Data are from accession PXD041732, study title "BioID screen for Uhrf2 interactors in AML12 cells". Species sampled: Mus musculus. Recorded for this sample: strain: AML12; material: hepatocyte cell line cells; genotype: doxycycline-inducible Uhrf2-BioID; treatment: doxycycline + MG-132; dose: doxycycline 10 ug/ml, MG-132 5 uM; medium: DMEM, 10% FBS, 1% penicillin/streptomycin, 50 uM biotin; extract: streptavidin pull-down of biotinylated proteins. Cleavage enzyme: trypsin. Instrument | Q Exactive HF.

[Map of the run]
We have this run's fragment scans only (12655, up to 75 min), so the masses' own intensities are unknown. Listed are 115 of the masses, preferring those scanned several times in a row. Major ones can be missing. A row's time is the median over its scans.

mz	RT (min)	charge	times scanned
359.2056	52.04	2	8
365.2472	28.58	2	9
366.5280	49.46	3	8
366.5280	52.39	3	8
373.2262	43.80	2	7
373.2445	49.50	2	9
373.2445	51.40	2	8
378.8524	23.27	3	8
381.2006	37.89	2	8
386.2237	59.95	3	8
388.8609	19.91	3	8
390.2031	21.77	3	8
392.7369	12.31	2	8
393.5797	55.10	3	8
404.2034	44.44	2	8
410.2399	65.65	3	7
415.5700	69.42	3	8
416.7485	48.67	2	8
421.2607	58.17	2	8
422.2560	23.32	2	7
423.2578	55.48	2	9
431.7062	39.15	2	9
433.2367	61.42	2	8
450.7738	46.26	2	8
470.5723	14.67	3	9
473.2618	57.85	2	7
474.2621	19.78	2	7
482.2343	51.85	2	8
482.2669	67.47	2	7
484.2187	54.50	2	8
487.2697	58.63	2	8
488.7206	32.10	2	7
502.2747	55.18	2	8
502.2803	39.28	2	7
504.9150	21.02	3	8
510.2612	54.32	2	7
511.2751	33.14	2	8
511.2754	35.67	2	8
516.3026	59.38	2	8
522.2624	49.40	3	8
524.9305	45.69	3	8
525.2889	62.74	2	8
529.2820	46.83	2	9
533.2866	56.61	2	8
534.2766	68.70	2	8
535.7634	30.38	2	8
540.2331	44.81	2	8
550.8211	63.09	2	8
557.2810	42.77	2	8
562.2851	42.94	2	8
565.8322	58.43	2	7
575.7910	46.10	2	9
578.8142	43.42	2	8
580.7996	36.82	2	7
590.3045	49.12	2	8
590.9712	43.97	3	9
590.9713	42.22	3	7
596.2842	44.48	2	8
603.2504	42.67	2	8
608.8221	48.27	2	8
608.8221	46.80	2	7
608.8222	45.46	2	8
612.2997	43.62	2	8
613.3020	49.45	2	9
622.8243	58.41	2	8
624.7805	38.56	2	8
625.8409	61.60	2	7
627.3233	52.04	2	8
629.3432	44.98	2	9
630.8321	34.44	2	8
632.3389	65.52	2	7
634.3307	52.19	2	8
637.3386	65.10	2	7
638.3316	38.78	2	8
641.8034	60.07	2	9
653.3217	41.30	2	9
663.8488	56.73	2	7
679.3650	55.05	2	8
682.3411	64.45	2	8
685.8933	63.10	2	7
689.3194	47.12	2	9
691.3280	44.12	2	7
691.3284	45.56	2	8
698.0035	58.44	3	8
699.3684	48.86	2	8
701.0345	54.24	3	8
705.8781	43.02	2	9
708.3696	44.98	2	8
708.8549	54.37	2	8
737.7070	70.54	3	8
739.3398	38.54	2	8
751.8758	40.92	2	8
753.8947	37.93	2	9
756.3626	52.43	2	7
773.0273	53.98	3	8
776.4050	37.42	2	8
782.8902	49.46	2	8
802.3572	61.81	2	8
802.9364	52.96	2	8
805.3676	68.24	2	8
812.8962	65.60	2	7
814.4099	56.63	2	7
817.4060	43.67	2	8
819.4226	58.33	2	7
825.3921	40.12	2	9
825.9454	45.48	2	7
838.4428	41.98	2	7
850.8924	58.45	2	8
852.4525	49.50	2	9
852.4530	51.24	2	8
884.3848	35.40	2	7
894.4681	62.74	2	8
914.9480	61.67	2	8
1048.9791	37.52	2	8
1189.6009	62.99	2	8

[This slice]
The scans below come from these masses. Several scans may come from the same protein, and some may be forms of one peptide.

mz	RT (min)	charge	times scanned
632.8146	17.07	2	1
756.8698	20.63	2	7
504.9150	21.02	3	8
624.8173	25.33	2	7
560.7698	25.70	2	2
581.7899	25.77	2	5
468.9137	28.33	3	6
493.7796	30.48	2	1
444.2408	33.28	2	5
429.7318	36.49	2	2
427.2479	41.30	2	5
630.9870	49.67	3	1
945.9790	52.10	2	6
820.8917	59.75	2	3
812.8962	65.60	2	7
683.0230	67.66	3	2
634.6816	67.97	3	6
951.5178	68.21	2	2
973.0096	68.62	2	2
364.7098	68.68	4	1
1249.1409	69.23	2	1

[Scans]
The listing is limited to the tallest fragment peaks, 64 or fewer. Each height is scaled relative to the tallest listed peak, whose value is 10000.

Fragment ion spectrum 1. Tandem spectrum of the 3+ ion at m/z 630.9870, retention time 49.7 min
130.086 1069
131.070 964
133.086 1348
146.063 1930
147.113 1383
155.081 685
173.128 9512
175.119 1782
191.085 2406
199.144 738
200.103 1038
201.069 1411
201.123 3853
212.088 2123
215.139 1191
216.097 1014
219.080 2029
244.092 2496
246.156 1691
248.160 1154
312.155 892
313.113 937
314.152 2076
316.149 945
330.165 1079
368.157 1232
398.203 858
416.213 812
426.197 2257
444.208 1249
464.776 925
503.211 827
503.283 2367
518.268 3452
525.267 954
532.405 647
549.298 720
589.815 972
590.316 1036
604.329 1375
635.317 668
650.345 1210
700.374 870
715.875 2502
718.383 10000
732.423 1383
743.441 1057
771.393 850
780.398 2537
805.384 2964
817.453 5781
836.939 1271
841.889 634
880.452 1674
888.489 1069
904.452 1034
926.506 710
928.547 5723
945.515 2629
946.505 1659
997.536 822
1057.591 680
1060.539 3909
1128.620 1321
Assigned peaks:
  928.547 y9
  780.398 y15 2+
  715.875 y14 2+
  191.085 a2
  503.283 y5
  426.197 QAEP internal
  314.152 b3-H2O
  219.080 b2
  880.452 y17 2+
  201.069 b2-H2O
  147.113 y1
  732.423 y7
  604.329 y6
  1128.620 y11
  836.939 y16 2+
  248.160 y2
  330.165 SLE internal
  130.086 y1-NH3
  464.776 y9 2+
  312.155 SLE-H2O internal
  771.393 y15-H2O 2+
  1057.591 y10
Putative IDs: {"MSLESSQAEPVKTPASTK": "confident, 99%"}
Source protein: Proliferation marker protein Ki-67 (Mki67, E9PVX6)

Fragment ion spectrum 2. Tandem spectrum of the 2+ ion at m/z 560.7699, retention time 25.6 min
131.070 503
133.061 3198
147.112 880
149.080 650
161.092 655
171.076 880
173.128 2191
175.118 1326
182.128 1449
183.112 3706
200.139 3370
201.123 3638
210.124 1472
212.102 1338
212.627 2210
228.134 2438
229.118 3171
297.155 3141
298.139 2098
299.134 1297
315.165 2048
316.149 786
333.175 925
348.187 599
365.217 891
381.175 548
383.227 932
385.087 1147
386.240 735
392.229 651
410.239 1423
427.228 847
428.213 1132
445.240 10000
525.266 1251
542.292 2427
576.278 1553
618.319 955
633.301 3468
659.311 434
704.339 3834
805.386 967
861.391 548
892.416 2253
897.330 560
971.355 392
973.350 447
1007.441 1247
Assigned peaks:
  445.240 y4
  704.339 y7
  201.123 a2
  633.301 y6
  229.118 b2
  892.416 y9
  298.139 b3-H2O
  576.278 y5
  212.102 PN internal
  299.134 PNS internal
  1007.441 y10
  428.213 y4-NH3
  805.386 y8
  147.112 y1
  427.228 y4-H2O
  316.149 b3
  348.187 y3
Putative IDs: {"LDSTAGMPNSK": "confident, 99%"}
Source protein: Proliferation marker protein Ki-67 (Mki67, E9PVX6)

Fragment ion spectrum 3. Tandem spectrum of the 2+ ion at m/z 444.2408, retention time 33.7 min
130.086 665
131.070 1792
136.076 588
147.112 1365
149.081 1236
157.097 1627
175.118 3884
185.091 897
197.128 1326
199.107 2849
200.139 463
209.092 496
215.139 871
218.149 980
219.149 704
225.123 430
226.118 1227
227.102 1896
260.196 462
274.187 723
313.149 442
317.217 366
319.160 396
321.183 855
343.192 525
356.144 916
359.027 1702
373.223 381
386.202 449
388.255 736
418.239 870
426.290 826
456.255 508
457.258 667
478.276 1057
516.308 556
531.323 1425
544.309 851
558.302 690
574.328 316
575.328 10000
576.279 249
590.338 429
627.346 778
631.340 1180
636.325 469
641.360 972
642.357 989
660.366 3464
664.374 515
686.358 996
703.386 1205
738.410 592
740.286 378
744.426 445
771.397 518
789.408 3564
Assigned peaks:
  575.328 y5
  175.118 y1
  157.097 a2
  703.386 y6
  478.276 y4
  686.358 y6-NH3
  185.091 b2
  274.187 y2
  558.302 y5-NH3
  313.149 b3
Putative IDs: {"SPQPGFVR": "confident, 99%"}
Source protein: Proliferation marker protein Ki-67 (Mki67, E9PVX6)

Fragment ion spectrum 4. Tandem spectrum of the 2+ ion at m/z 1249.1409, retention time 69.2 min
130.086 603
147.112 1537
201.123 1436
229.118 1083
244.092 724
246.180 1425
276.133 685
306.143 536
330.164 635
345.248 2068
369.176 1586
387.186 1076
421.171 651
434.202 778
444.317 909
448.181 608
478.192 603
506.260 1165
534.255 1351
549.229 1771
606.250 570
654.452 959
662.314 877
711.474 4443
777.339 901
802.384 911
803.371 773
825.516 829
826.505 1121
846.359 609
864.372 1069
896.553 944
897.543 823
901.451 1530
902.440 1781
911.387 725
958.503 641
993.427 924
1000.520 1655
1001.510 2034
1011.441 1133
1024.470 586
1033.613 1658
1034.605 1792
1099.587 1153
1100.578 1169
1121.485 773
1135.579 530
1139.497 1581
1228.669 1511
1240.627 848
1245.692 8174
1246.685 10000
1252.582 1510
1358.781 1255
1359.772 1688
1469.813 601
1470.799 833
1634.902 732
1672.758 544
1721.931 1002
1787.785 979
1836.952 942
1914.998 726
Assigned peaks:
  1246.685 y12 M+1
  1245.692 y12
  711.474 y7
  345.248 y3
  1359.772 y13 M+1
  1033.613 y10
  369.176 b4-H2O
  1139.497 b10
  147.112 y1
  1228.669 y12-NH3
  1252.582 b11
  201.123 a2
  246.180 y2
  534.255 b5
  1358.781 y13
  506.260 a5
  1011.441 b9
  229.118 b2
  387.186 b4
  864.372 b8
  654.452 y6
  896.553 y9
  993.427 b9-H2O
  444.317 y4
  777.339 b7
  662.314 b6
  1240.627 prec-NH3 2+
  825.516 y8
  434.202 TGFQ internal
  1121.485 b10-H2O
  244.092 QD internal
  276.133 FQ internal
  330.164 b3
  846.359 b8-H2O
  448.181 GFQD internal
  130.086 y1-NH3
  478.192 FQDS internal
  1469.813 y14-NH3
  1672.758 b15
  306.143 TGF internal
Putative IDs: {"DITGFQDSFQIPDHANGPLVVVK": "confident, 99%"}
Source protein: Proliferation marker protein Ki-67 (Mki67, E9PVX6)

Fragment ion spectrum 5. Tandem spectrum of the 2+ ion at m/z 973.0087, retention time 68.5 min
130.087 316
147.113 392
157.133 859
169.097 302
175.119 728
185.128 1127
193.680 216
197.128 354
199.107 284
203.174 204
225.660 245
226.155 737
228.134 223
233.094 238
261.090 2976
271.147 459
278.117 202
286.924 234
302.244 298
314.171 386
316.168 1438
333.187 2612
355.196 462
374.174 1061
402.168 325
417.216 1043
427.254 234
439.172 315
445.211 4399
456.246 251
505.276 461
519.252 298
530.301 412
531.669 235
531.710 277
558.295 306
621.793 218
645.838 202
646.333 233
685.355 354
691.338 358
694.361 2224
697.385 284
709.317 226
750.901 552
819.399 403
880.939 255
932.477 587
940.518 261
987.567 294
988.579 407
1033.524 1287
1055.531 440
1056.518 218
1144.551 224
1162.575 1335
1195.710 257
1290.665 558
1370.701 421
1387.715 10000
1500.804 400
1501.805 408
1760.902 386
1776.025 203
Assigned peaks:
  1387.715 y13
  445.211 b4
  261.090 ME internal
  333.187 y3
  694.361 y13 2+
  316.168 b3
  1162.575 y11
  1033.524 y10
  185.128 b2
  374.174 IME internal
  417.216 a4
  157.133 a2
  226.155 PK internal
  175.119 y1
  932.477 y9
  1290.665 y12
  750.901 y14 2+
  355.196 PKE internal
  1370.701 y13-NH3
  530.301 a5
  1501.805 y14 M+1
  819.399 y8
  1500.804 y14
  691.338 y7
  685.355 y13-H2O 2+
  558.295 b5
  519.252 y5
  697.385 PKETLQ internal
  880.939 y16 2+
  456.246 PKET internal
  233.094 ME-CO internal
  646.333 y12 2+ M+1
  1144.551 y11-H2O
  645.838 y12 2+
Putative IDs: {"AIMEIPKETLQTAADGTR": "confident, 99%"}
Source protein: Proliferation marker protein Ki-67 (Mki67, E9PVX6)

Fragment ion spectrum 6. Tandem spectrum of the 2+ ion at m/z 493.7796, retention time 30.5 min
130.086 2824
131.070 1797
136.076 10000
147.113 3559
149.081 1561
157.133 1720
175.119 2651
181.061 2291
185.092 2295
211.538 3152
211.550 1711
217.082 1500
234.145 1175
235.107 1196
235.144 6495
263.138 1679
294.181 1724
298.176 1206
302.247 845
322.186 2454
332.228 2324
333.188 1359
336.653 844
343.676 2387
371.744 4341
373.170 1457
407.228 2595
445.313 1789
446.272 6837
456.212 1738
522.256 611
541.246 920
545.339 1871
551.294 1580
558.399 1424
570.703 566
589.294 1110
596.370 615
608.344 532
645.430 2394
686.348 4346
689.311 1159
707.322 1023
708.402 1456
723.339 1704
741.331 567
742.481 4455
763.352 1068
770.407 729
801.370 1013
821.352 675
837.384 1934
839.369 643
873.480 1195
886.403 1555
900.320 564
Assigned peaks:
  742.481 y7
  371.744 y7 2+
  147.113 y1
  130.086 y1-NH3
  645.430 y6
  332.228 y3
  445.313 y4
  217.082 a2
  558.399 y5
  298.176 PSI internal
Putative IDs: {"EDPSILGKK": "confident, 99%"}
Source protein: Proliferation marker protein Ki-67 (Mki67, E9PVX6)

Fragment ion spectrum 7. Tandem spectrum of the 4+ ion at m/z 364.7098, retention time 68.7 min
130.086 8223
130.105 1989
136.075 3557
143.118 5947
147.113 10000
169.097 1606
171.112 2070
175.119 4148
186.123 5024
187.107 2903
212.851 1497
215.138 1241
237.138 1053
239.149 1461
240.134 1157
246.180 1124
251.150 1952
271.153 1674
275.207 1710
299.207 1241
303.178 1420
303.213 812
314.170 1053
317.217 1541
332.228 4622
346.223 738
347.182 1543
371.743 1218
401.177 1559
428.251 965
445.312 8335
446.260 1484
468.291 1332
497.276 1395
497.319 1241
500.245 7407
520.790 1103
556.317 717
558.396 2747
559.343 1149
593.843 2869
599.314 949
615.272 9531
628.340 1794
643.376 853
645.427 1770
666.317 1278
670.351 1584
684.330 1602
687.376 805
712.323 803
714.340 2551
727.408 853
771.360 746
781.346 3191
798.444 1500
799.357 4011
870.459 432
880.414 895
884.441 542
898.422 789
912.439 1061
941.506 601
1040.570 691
Against scan 6, this peptide measures about 469.27 Da heavier. Recurring here: that scan's y1, y3, y4, y5, y6 and y7 2+.
Assigned peaks:
  147.113 y1
  445.312 y4
  130.086 y1-NH3
  500.245 DVRE internal
  332.228 y3
  187.107 a2
  558.396 y5
  714.340 b6
  645.427 y6
  275.207 y2
  401.177 RED internal
  299.207 LGK internal
  371.743 y7 2+
  314.170 b3
  599.314 b5
  880.414 b8-H2O
  898.422 b8
Putative IDs: {"VDVREDPSILGKK": "confident, 99%"}
Source protein: Proliferation marker protein Ki-67 (Mki67, E9PVX6)

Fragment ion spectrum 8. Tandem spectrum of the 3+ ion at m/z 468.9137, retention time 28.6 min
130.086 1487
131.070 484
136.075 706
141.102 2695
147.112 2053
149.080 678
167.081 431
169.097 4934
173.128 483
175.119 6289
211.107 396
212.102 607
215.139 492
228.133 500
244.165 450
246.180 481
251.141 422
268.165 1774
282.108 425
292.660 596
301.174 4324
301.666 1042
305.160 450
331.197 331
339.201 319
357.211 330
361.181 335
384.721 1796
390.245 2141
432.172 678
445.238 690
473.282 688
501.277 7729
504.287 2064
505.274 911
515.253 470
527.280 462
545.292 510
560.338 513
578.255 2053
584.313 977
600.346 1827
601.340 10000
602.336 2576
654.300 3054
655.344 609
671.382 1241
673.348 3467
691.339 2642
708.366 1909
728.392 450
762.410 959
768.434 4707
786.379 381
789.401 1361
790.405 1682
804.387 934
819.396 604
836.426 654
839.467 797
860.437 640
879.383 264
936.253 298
Assigned peaks:
  601.340 y5
  175.119 y1
  301.174 y5 2+
  673.348 b7
  390.245 y3
  504.287 y4
  789.401 y7
  584.313 y5-NH3
  804.387 b8
  860.437 y8
  655.344 b7-H2O
  292.660 y5-NH3 2+
  545.292 b5
  527.280 b5-H2O
  786.379 b8-H2O
  357.211 b3
  339.201 b3-H2O
Putative IDs: {"KLDSTAGMPNSKR": "confident, 99%"}
Source protein: Proliferation marker protein Ki-67 (Mki67, E9PVX6)

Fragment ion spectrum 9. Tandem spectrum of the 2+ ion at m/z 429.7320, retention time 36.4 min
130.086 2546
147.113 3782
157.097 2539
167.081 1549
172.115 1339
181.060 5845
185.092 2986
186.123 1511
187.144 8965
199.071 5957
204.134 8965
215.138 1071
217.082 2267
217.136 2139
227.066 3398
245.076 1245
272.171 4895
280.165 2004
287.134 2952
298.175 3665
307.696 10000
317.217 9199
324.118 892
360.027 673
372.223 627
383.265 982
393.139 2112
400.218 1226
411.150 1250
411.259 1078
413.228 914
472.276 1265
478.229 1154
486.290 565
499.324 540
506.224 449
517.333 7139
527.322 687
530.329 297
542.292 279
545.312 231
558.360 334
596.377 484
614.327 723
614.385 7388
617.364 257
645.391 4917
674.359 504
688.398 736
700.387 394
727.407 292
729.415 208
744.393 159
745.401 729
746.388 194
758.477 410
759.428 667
Compared with scan 6, the neutral mass is about 128.10 Da lighter. Recurring here: that scan's y1. Moved by the same mass, divided by the ion's charge: that scan's y3 to 204.134 (y2 here), y4 to 317.217 (y3 here), y6 to 517.333 (y5 here), y7 to 614.385 (y6 here), y7 2+ to 307.696 (y6 2+ here).
Assigned peaks:
  307.696 y6 2+
  317.217 y3
  204.134 y2
  614.385 y6
  517.333 y5
  147.113 y1
  298.175 PSI internal
  227.066 b2-H2O
  185.092 PS internal
  130.086 y1-NH3
  157.097 PS-CO internal
  217.082 a2
  280.165 PSI-H2O internal
  167.081 PS-H2O internal
  186.123 y2-H2O
  411.150 b4-H2O
  245.076 b2
  411.259 PSIL internal
  324.118 b3-H2O
  499.324 y5-H2O
  596.377 y6-H2O
  729.415 y7
Putative IDs: {"EDPSILGK": "confident, 99%"}
Source protein: Proliferation marker protein Ki-67 (Mki67, E9PVX6)

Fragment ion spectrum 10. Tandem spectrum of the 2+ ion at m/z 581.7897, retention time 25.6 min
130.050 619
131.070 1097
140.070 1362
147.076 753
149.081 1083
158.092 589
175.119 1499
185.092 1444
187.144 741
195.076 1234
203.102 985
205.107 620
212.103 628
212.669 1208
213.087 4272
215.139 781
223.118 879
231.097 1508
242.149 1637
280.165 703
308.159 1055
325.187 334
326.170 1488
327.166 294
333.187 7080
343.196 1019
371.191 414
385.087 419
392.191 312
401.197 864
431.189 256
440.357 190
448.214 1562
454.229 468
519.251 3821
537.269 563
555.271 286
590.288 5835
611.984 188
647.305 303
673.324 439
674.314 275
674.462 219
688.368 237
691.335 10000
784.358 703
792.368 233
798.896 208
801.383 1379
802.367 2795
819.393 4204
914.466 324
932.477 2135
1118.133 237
Compared with scan 5, this peptide measures about 782.44 Da lighter. Shared peaks include scan 5's y1, y3, y5, y7, y8 and y9.
Assigned peaks:
  691.335 y7
  333.187 y3
  590.288 y6
  213.087 b2-H2O
  819.393 y8
  519.251 y5
  802.367 y8-NH3
  932.477 y9
  242.149 LQ internal
  448.214 y4
  231.097 b2
  175.119 y1
  326.170 b3-H2O
  801.383 y8-H2O
  343.196 TLQ internal
  203.102 a2
  401.197 y8-H2O 2+
  215.139 TL internal
  187.144 TL-CO internal
  158.092 y1-NH3
  454.229 b4-H2O
  673.324 y7-H2O
  325.187 TLQ-H2O internal
  914.466 y9-H2O
  555.271 b5-H2O
  674.314 y7-NH3
  431.189 y4-NH3
Putative IDs: {"ETLQTAADGTR": "confident, 99%"}
Source protein: Proliferation marker protein Ki-67 (Mki67, E9PVX6)

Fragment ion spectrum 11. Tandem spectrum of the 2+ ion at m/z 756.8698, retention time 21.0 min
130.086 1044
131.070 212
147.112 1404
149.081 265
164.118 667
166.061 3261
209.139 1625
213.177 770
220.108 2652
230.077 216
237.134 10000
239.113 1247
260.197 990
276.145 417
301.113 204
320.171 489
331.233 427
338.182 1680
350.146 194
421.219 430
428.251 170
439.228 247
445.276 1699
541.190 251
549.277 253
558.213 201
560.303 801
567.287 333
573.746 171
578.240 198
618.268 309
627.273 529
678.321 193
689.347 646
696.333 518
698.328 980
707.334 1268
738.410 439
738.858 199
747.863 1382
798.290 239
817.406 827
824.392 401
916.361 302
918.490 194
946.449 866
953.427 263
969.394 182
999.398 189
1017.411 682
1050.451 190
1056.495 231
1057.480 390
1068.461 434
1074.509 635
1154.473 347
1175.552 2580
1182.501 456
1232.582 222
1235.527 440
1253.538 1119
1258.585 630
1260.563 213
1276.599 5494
Assigned peaks:
  237.134 b2
  1276.599 y11
  1175.552 y10
  445.276 y4
  338.182 b3
  209.139 a2
  147.112 y1
  747.863 prec-H2O 2+
  707.334 y12 2+
  239.113 HT internal
  1253.538 b11
  130.086 y1-NH3
  260.197 y2
  698.328 y12-H2O 2+
  946.449 y8
  817.406 y7
  560.303 y5
  689.347 y6
  1074.509 y9
  1258.585 y11-H2O
  627.273 b11 2+
  696.333 b6
  320.171 b3-H2O
  1182.501 b10
  1235.527 b11-H2O
  1068.461 b9
  421.219 b4-H2O
  331.233 y3
  824.392 b7
  1057.480 y9-NH3
  567.287 b5
  618.268 b11-H2O 2+
  953.427 b8
  549.277 b5-H2O
  439.228 b4
  1056.495 y9-H2O
  230.077 DN internal
  301.113 DNA internal
  678.321 b6-H2O
  1050.451 b9-H2O
  428.251 y4-NH3
Putative IDs: {"VHTTQEQEDNAIK": "confident, 99%"}
Source protein: Proliferation marker protein Ki-67 (Mki67, E9PVX6)

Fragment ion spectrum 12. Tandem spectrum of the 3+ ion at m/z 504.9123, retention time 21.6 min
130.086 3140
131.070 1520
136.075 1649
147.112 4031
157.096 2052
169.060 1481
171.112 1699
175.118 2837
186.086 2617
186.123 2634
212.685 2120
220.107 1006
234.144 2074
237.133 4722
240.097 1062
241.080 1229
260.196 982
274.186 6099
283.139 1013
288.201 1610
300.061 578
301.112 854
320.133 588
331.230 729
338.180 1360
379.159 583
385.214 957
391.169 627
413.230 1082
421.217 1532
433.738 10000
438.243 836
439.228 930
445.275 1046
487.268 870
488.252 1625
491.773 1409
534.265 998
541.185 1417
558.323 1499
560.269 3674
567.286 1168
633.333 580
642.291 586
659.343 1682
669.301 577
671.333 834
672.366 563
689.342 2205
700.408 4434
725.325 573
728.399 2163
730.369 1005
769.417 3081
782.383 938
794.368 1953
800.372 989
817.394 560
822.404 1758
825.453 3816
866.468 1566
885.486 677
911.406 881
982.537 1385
The same neutral mass as scan 11, at another charge. Recurring here: that scan's b4, b5, y1, y2, y3, y4, y6 and y7.
Assigned peaks:
  237.133 b2
  147.112 y1
  130.086 y1-NH3
  689.342 y6
  421.217 b4-H2O
  338.180 b3
  567.286 b5
  445.275 y4
  800.372 y7-NH3
  260.196 y2
  439.228 b4
  301.112 DNA internal
  671.333 y6-H2O
  331.230 y3
  817.394 y7
Putative IDs: {"VHTTQEQEDNAIK": "confident, 99%"}
Source protein: Proliferation marker protein Ki-67 (Mki67, E9PVX6)

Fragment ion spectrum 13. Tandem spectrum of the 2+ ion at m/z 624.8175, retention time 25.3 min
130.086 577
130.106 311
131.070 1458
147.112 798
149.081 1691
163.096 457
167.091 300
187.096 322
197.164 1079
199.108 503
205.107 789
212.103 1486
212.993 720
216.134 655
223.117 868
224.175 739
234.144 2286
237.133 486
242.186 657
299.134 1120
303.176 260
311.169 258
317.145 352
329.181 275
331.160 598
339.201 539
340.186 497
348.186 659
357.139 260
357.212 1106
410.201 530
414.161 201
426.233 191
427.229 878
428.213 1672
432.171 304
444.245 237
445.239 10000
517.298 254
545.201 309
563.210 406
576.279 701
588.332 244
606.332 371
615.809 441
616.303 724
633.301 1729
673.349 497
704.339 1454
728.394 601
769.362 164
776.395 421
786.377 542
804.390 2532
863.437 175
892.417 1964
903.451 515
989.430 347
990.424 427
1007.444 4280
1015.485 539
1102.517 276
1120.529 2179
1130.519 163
Compared with scan 2, the neutral mass is about 128.10 Da heavier. The peaks in common include that scan's y1, y3, y4, y5, y6, y7, y9 and y10. Shifted by that mass: that scan's b2 to 357.212 (b3 here), b3 to 444.245 (b4 here).
Assigned peaks:
  445.239 y4
  1007.444 y10
  804.390 b8
  234.144 y2
  1120.529 y11
  892.417 y9
  633.301 y6
  428.213 y4-NH3
  212.103 PN internal
  704.339 y7
  299.134 PNS internal
  357.212 b3
  427.229 y4-H2O
  147.112 y1
  224.175 b2-H2O
  616.303 prec-NH3 2+
  576.279 y5
  348.186 y3
  242.186 b2
  216.134 y2-H2O
  331.160 y3-NH3
  130.086 y1-NH3
  786.377 b8-H2O
  339.201 b3-H2O
  1015.485 b10
  340.186 b3-NH3
  673.349 b7
  615.809 prec-H2O 2+
  990.424 y10-NH3
  776.395 a8
  317.145 STAG internal
  989.430 y10-H2O
  1102.517 b11
  444.245 b4
  426.233 b4-H2O
Putative IDs: {"KLDSTAGMPNSK": "confident, 99%"}
Source protein: Proliferation marker protein Ki-67 (Mki67, E9PVX6)

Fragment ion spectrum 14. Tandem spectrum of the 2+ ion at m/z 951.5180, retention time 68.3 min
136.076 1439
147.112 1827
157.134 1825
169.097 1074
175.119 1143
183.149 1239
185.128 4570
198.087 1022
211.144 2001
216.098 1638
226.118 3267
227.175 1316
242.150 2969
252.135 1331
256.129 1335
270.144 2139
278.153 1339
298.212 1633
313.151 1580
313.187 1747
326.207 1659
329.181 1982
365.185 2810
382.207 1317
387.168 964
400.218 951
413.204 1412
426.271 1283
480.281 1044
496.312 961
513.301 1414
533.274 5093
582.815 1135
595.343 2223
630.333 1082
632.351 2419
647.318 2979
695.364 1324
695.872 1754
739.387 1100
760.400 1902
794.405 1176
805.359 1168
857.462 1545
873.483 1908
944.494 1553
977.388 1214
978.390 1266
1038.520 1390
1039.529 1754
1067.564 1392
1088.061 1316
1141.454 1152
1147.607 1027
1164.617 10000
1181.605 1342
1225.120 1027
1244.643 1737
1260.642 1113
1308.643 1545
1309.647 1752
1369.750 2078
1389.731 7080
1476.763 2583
Assigned peaks:
  1164.617 y11
  1389.731 y13
  533.274 y5
  185.128 b2
  226.118 PQ internal
  647.318 y6
  242.150 LQ internal
  365.185 y3
  1476.763 y14
  632.351 PGHIIN internal
  1369.750 b13
  329.181 LQS internal
  873.483 y8
  760.400 y7
  147.112 y1
  157.134 a2
  695.872 y13 2+ M+1
  313.187 ALQ internal
  216.098 QS internal
  298.212 b3
  313.151 QSP internal
  513.301 b5
  1067.564 y10
  278.153 y2
  256.129 PAS internal
  695.364 y13 2+
  227.175 II internal
  426.271 b4
  794.405 y15-NH3 2+
  582.815 y11 2+
  630.333 PQPGHI internal
  169.097 PA internal
  198.087 QS-H2O internal
  387.168 PASM internal
  400.218 ALQS internal
Putative IDs: {"IALQSPQPGHIINPASMK": "confident, 99%"}
Source protein: Proliferation marker protein Ki-67 (Mki67, E9PVX6)

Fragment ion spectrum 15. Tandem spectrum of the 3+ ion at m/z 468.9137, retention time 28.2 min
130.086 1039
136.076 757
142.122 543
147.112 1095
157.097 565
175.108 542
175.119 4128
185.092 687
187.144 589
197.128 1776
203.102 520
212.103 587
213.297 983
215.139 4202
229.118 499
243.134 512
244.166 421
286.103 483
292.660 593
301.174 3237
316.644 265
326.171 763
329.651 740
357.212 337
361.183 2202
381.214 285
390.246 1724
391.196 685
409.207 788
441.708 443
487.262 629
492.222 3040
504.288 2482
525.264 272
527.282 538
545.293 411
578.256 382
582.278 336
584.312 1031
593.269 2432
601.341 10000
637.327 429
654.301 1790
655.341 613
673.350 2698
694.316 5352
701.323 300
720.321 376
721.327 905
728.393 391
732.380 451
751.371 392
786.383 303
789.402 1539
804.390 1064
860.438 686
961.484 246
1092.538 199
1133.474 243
The same precursor as scan 8 and at about the same time. Recurring here: scan 8's b8, y1, y3, y4, y5, y5 2+, y7 and y8.
Assigned peaks:
  601.341 y5
  175.119 y1
  301.174 y5 2+
  673.350 b7
  504.288 y4
  390.246 y3
  789.402 y7
  804.390 b8
  584.312 y5-NH3
  860.438 y8
  487.262 y4-NH3
  655.341 b7-H2O
  292.660 y5-NH3 2+
  212.103 PN internal
  527.282 b5-H2O
  229.118 LD internal
  732.380 y6
  545.293 b5
  357.212 b3
  582.278 y11 2+
  786.383 b8-H2O
  961.484 y9
Putative IDs: {"KLDSTAGMPNSKR": "confident, 99%"}
Source protein: Proliferation marker protein Ki-67 (Mki67, E9PVX6)

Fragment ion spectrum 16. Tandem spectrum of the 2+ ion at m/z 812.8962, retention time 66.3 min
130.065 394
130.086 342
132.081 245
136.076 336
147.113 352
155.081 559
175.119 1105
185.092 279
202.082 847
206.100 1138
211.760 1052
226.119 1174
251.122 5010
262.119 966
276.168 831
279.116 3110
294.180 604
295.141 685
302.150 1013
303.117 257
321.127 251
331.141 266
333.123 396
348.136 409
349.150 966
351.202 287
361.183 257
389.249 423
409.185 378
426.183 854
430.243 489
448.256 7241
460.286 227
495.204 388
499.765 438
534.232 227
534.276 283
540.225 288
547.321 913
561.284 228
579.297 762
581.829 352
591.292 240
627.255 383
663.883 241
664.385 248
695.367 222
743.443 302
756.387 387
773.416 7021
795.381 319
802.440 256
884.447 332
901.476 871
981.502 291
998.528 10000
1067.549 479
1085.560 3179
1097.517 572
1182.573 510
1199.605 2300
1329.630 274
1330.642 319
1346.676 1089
Assigned peaks:
  998.528 y9
  773.416 y7
  251.122 a2
  1085.560 y10
  279.116 b2
  1199.605 y11
  226.119 PQ internal
  175.119 y1
  1346.676 y12
  349.150 FNS internal
  262.119 FN internal
  547.321 y5
  901.476 y8
  426.183 b3
  202.082 NS internal
  276.168 y2
  1182.573 y11-NH3
  1067.549 y10-H2O
  499.765 y9 2+
  389.249 y3
  756.387 y7-NH3
  627.255 b5
  409.185 FFN internal
  884.447 y8-NH3
  1330.642 y12-NH3 M+1
  981.502 y9-NH3
  540.225 b4
  534.276 y10-H2O 2+
  185.092 SP internal
  1329.630 y12-NH3
  331.141 FNS-H2O internal
  591.292 y11-H2O 2+
  460.286 y4
Putative IDs: {"MFFNSPQPESAITR": "confident, 99%"}
Source protein: Proliferation marker protein Ki-67 (Mki67, E9PVX6)

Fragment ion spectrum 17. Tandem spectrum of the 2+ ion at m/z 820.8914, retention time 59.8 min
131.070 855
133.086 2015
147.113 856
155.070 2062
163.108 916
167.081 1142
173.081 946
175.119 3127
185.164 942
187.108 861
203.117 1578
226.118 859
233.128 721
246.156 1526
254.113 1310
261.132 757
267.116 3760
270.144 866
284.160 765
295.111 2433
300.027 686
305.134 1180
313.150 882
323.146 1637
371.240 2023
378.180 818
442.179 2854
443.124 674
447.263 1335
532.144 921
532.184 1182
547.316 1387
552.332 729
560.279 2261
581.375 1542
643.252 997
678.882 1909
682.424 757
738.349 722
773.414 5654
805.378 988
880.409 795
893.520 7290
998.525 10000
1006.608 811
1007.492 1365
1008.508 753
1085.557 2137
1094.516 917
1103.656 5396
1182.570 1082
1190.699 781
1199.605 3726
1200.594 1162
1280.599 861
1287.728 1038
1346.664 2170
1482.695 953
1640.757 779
Compared with scan 16, the neutral mass is about 15.99 Da heavier. Recurring here: scan 16's y1, y5, y7, y9, y10, y11 and y12. Shifted by that mass: that scan's b2 to 295.111, b3 to 442.179, b5 to 643.252.
Assigned peaks:
  998.525 y9
  773.414 y7
  267.116 a2
  1199.605 y11
  175.119 y1
  442.179 b3
  295.111 b2
  1346.664 y12
  1085.557 y10
  371.240 y3-H2O
  547.316 y5
  1182.570 y11-NH3
  643.252 b5
  313.150 SPQ internal
  226.118 PQ internal
  378.180 b3-CH4SO
Putative IDs: {"M[Oxidation]FFNSPQPESAITR": "confident, 99%"}
Source protein: Proliferation marker protein Ki-67 (Mki67, E9PVX6)

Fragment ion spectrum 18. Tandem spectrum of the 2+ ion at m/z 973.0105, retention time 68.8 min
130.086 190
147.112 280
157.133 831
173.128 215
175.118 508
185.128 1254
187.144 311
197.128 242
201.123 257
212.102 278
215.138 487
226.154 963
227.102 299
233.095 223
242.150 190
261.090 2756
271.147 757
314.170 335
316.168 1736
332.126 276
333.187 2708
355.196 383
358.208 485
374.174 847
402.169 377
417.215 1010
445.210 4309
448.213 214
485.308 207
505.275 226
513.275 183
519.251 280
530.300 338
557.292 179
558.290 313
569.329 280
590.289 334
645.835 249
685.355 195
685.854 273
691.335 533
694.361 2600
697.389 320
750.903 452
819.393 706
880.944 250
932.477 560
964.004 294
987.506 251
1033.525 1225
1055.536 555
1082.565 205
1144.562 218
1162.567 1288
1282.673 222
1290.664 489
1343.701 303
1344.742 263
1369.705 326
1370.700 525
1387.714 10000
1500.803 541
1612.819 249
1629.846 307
The same precursor as scan 5 and at about the same time. Recurring here: scan 5's y11, y12, y12 2+, y13, y13 2+, y14, y14 2+ and y16 2+.
Assigned peaks:
  1387.714 y13
  445.210 b4
  261.090 ME internal
  333.187 y3
  694.361 y13 2+
  316.168 b3
  1162.567 y11
  185.128 b2
  1033.525 y10
  417.215 a4
  226.154 PK internal
  374.174 IME internal
  157.133 a2
  819.393 y8
  932.477 y9
  1500.803 y14
  691.335 y7
  1370.700 y13-NH3
  175.118 y1
  1290.664 y12
  215.138 TL internal
  750.903 y14 2+
  355.196 PKE internal
  530.300 a5
  590.289 y6
  1369.705 y13-H2O
  697.389 PKETLQ internal
  558.290 b5
  187.144 TL-CO internal
  1629.846 y15
  964.004 prec-H2O 2+
  569.329 PKETL internal
  519.251 y5
  685.854 y13-NH3 2+
  880.944 y16 2+
  645.835 y12 2+
  1612.819 b15
  197.128 TL-H2O internal
  233.095 ME-CO internal
  1144.562 y11-H2O
  448.213 y4
  685.355 y13-H2O 2+
  242.150 LQ internal
Putative IDs: {"AIMEIPKETLQTAADGTR": "confident, 99%"}
Source protein: Proliferation marker protein Ki-67 (Mki67, E9PVX6)

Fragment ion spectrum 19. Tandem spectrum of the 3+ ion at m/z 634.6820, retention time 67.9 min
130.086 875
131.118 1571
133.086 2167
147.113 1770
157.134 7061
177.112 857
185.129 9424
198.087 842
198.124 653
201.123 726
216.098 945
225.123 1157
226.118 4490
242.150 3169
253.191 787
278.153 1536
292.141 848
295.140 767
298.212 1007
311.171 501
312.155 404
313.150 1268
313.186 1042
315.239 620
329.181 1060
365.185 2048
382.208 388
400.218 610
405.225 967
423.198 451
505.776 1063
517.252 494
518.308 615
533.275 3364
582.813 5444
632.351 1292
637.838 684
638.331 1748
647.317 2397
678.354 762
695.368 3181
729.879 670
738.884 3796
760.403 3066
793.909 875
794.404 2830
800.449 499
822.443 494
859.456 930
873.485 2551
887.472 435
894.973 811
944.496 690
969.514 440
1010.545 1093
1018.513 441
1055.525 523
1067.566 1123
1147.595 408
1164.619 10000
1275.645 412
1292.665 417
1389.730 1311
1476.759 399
Same neutral mass as scan 14, in a different charge state and at about the same time. Recurring here: that scan's y7, y8, y10, y11, y11 2+, y13, y13 2+ and y14.
Assigned peaks:
  1164.619 y11
  185.129 b2
  157.134 a2
  582.813 y11 2+
  226.118 PQ internal
  738.884 y14 2+
  533.275 y5
  695.368 y13 2+
  242.150 LQ internal
  760.403 y7
  794.404 y15-NH3 2+
  873.485 y8
  647.317 y6
  365.185 y3
  147.113 y1
  638.331 y12-NH3 2+
  278.153 y2
  1389.730 y13
  632.351 PGHIIN internal
  313.150 QSP internal
  1067.566 y10
  1010.545 y9
  505.776 y9 2+
  329.181 LQS internal
  313.186 ALQ internal
  298.212 b3
  405.225 PGHI internal
  216.098 QS internal
  859.456 y16 2+
  130.086 y1-NH3
  793.909 y15-H2O 2+
  292.141 PGH internal
  198.087 QS-H2O internal
  894.973 y17 2+
  295.140 QSP-H2O internal
  637.838 y12-H2O 2+
  729.879 y14-H2O 2+
  198.124 PQ-CO internal
  518.308 PGHII internal
  400.218 ALQS internal
  311.171 LQS-H2O internal
  517.252 PQPGH internal
  1292.665 y12
  1275.645 y12-NH3
  1147.595 y11-NH3
  1476.759 y14
Putative IDs: {"IALQSPQPGHIINPASMK": "confident, 99%"}
Source protein: Proliferation marker protein Ki-67 (Mki67, E9PVX6)

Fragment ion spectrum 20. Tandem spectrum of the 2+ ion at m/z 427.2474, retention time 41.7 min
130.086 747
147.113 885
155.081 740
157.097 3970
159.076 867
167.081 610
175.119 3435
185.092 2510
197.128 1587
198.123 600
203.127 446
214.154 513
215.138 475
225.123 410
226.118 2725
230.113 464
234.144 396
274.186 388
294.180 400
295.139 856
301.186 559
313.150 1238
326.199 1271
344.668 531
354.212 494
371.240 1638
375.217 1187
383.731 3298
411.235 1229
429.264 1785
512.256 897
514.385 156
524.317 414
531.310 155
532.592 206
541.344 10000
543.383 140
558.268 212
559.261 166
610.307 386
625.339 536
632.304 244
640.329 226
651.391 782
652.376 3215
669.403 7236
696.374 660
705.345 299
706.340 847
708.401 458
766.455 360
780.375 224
Assigned peaks:
  541.344 y5
  669.403 y6
  157.097 a2
  175.119 y1
  383.731 y7 2+
  652.376 y6-NH3
  226.118 PQ internal
  185.092 b2
  371.240 y3
  197.128 PV internal
  313.150 b3
  411.235 y4-NH3
  375.217 y7-NH3 2+
  295.139 b3-H2O
  155.081 GP internal
  167.081 b2-H2O
  198.123 PQ-CO internal
  354.212 y3-NH3
  524.317 y5-NH3
  274.186 y2
  766.455 y7
Putative IDs: {"SPQLGPVR": "confident, 99%"}
Source protein: Proliferation marker protein Ki-67 (Mki67, E9PVX6)

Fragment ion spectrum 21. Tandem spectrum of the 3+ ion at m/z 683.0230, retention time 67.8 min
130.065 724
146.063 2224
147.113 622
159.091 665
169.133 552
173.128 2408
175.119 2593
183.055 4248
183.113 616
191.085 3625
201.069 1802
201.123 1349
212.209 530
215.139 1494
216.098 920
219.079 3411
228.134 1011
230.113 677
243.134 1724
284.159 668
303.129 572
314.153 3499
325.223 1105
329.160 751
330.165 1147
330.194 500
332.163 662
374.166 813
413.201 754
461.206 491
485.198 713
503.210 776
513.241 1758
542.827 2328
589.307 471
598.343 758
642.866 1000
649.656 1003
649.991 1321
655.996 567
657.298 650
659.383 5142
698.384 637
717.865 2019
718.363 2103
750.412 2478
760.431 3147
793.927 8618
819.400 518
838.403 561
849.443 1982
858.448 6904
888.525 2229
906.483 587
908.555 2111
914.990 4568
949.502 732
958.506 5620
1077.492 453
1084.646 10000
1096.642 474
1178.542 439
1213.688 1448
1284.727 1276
Against scan 1, the neutral mass is about 156.11 Da heavier. Shared peaks include that scan's b2. Shifted by that mass, divided by the ion's charge: scan 1's y5 to 659.383 (y6 here), y6 to 760.431 (y7 here), y7 to 888.525 (y8 here), y9 to 1084.646 (y10 here), y9 2+ to 542.827 (y10 2+ here).
Assigned peaks:
  1084.646 y10
  793.927 y15 2+
  858.448 y16 2+
  958.506 y18 2+
  659.383 y6
  914.990 y17 2+
  191.085 a2
  314.153 b3-H2O
  219.079 b2
  760.431 y7
  175.119 y1
  750.412 y14 2+
  173.128 SL-CO internal
  542.827 y10 2+
  888.525 y8
  849.443 y16-H2O 2+
  201.069 b2-H2O
  243.134 LE internal
  215.139 LE-CO internal
  1213.688 y11
  201.123 SL internal
  1284.727 y12
  330.165 SLE internal
  325.223 PVK internal
  642.866 y12 2+
  216.098 SQ internal
  374.166 SSQA internal
  598.343 y11-H2O 2+
  949.502 y18-H2O 2+
  332.163 b3
  698.384 y13-NH3 2+
  183.113 SL-H2O internal
  906.483 y17-NH3 2+
  303.129 SSQ internal
  330.194 y6 2+
  461.206 b4
Putative IDs: {"MSLESSQAEPVKTPASTKR": "confident, 99%"}
Source protein: Proliferation marker protein Ki-67 (Mki67, E9PVX6)

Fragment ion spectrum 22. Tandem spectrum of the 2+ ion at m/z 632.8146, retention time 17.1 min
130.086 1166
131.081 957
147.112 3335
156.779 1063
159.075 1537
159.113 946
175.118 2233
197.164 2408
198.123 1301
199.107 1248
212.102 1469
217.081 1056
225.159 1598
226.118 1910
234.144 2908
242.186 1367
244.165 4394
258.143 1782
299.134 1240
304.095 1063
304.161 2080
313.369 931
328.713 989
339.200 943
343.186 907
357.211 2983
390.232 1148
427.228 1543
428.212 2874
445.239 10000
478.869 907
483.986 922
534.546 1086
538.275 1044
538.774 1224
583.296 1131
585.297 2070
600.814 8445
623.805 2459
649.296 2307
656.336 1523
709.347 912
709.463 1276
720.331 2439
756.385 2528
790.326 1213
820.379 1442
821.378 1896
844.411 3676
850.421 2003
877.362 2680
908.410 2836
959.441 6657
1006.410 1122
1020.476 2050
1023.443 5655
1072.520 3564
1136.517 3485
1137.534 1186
Against scan 13, this peptide measures about 15.99 Da heavier. The peaks in common include scan 13's b2, b3, y1, y2 and y4. Shifted by that mass: scan 13's b8 to 820.379, y6 to 649.296, y7 to 720.331, y9 to 908.410, y10 to 1023.443.
Assigned peaks:
  445.239 y4
  600.814 prec-CH4SO 2+
  959.441 y10-CH4SO
  1023.443 y10
  844.411 y9-CH4SO
  1072.520 y11-CH4SO
  1136.517 y11
  147.112 y1
  357.211 b3
  234.144 y2
  428.212 y4-NH3
  908.410 y9
  756.385 b8-CH4SO
  623.805 prec-H2O 2+
  720.331 y7
  649.296 y6
  585.297 y6-CH4SO
  821.378 y8
  225.159 b2-NH3
  427.228 y4-H2O
  656.336 y7-CH4SO
  212.102 PN internal
  820.379 b8
  242.186 b2
  299.134 PNS internal
  130.086 y1-NH3
  1006.410 y10-NH3
  339.200 b3-H2O
Putative IDs: {"KLDSTAGM[Oxidation]PNSK": "confident, 99%"}
Source protein: Proliferation marker protein Ki-67 (Mki67, E9PVX6)

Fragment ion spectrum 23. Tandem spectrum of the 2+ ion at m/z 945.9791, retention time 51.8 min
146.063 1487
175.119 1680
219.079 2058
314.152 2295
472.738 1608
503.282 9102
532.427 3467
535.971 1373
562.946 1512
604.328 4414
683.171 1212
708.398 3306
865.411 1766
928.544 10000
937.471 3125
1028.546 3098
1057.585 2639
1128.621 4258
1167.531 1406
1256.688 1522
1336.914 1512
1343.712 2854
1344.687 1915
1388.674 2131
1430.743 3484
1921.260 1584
The same neutral mass as scan 1, at another charge, but 2 min later. Shared peaks include that scan's b2, y5, y6, y9, y10 and y11.
Assigned peaks:
  928.544 y9
  503.282 y5
  604.328 y6
  1128.621 y11
  1430.743 y14
  1343.712 y13
  1057.585 y10
  314.152 b3-H2O
  1388.674 b13
  219.079 b2
  1256.688 y12
Putative IDs: {"MSLESSQAEPVKTPASTK": "confident, 99%"}
Source protein: Proliferation marker protein Ki-67 (Mki67, E9PVX6)

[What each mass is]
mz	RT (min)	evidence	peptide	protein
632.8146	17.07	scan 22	KLDSTAGM[Oxidation]PNSK	Mki67
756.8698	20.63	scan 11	VHTTQEQEDNAIK	Mki67
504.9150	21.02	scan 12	VHTTQEQEDNAIK	Mki67
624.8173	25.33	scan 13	KLDSTAGMPNSK	Mki67
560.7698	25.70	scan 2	LDSTAGMPNSK	Mki67
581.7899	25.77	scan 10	ETLQTAADGTR	Mki67
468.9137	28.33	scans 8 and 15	KLDSTAGMPNSKR	Mki67
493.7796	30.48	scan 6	EDPSILGKK	Mki67
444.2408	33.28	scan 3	SPQPGFVR	Mki67
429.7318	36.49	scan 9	EDPSILGK	Mki67
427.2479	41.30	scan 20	SPQLGPVR	Mki67
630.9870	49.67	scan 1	MSLESSQAEPVKTPASTK	Mki67
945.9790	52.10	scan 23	MSLESSQAEPVKTPASTK	Mki67
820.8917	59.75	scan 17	M[Oxidation]FFNSPQPESAITR	Mki67
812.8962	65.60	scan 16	MFFNSPQPESAITR	Mki67
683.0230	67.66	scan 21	MSLESSQAEPVKTPASTKR	Mki67
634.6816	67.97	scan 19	IALQSPQPGHIINPASMK	Mki67
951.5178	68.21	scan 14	IALQSPQPGHIINPASMK	Mki67
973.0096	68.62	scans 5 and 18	AIMEIPKETLQTAADGTR	Mki67
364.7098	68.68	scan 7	VDVREDPSILGKK	Mki67
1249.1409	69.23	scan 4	DITGFQDSFQIPDHANGPLVVVK	Mki67

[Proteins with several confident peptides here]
- Scans 1, 2, 3, 4, 5, 6, 7, 8, 9, 10, 11, 12, 13, 14, 15, 16, 17, 18, 19, 20, 21, 22 and 23: 16 peptides of Proliferation marker protein Ki-67 (Mki67, E9PVX6). These scans cover residues 1351-1369, 1378-1390, 1439-1461, 1465-1478, 1532-1544, 1587-1594, 1627-1657, 1704-1711 and 1821-1838 of its 3177 residues.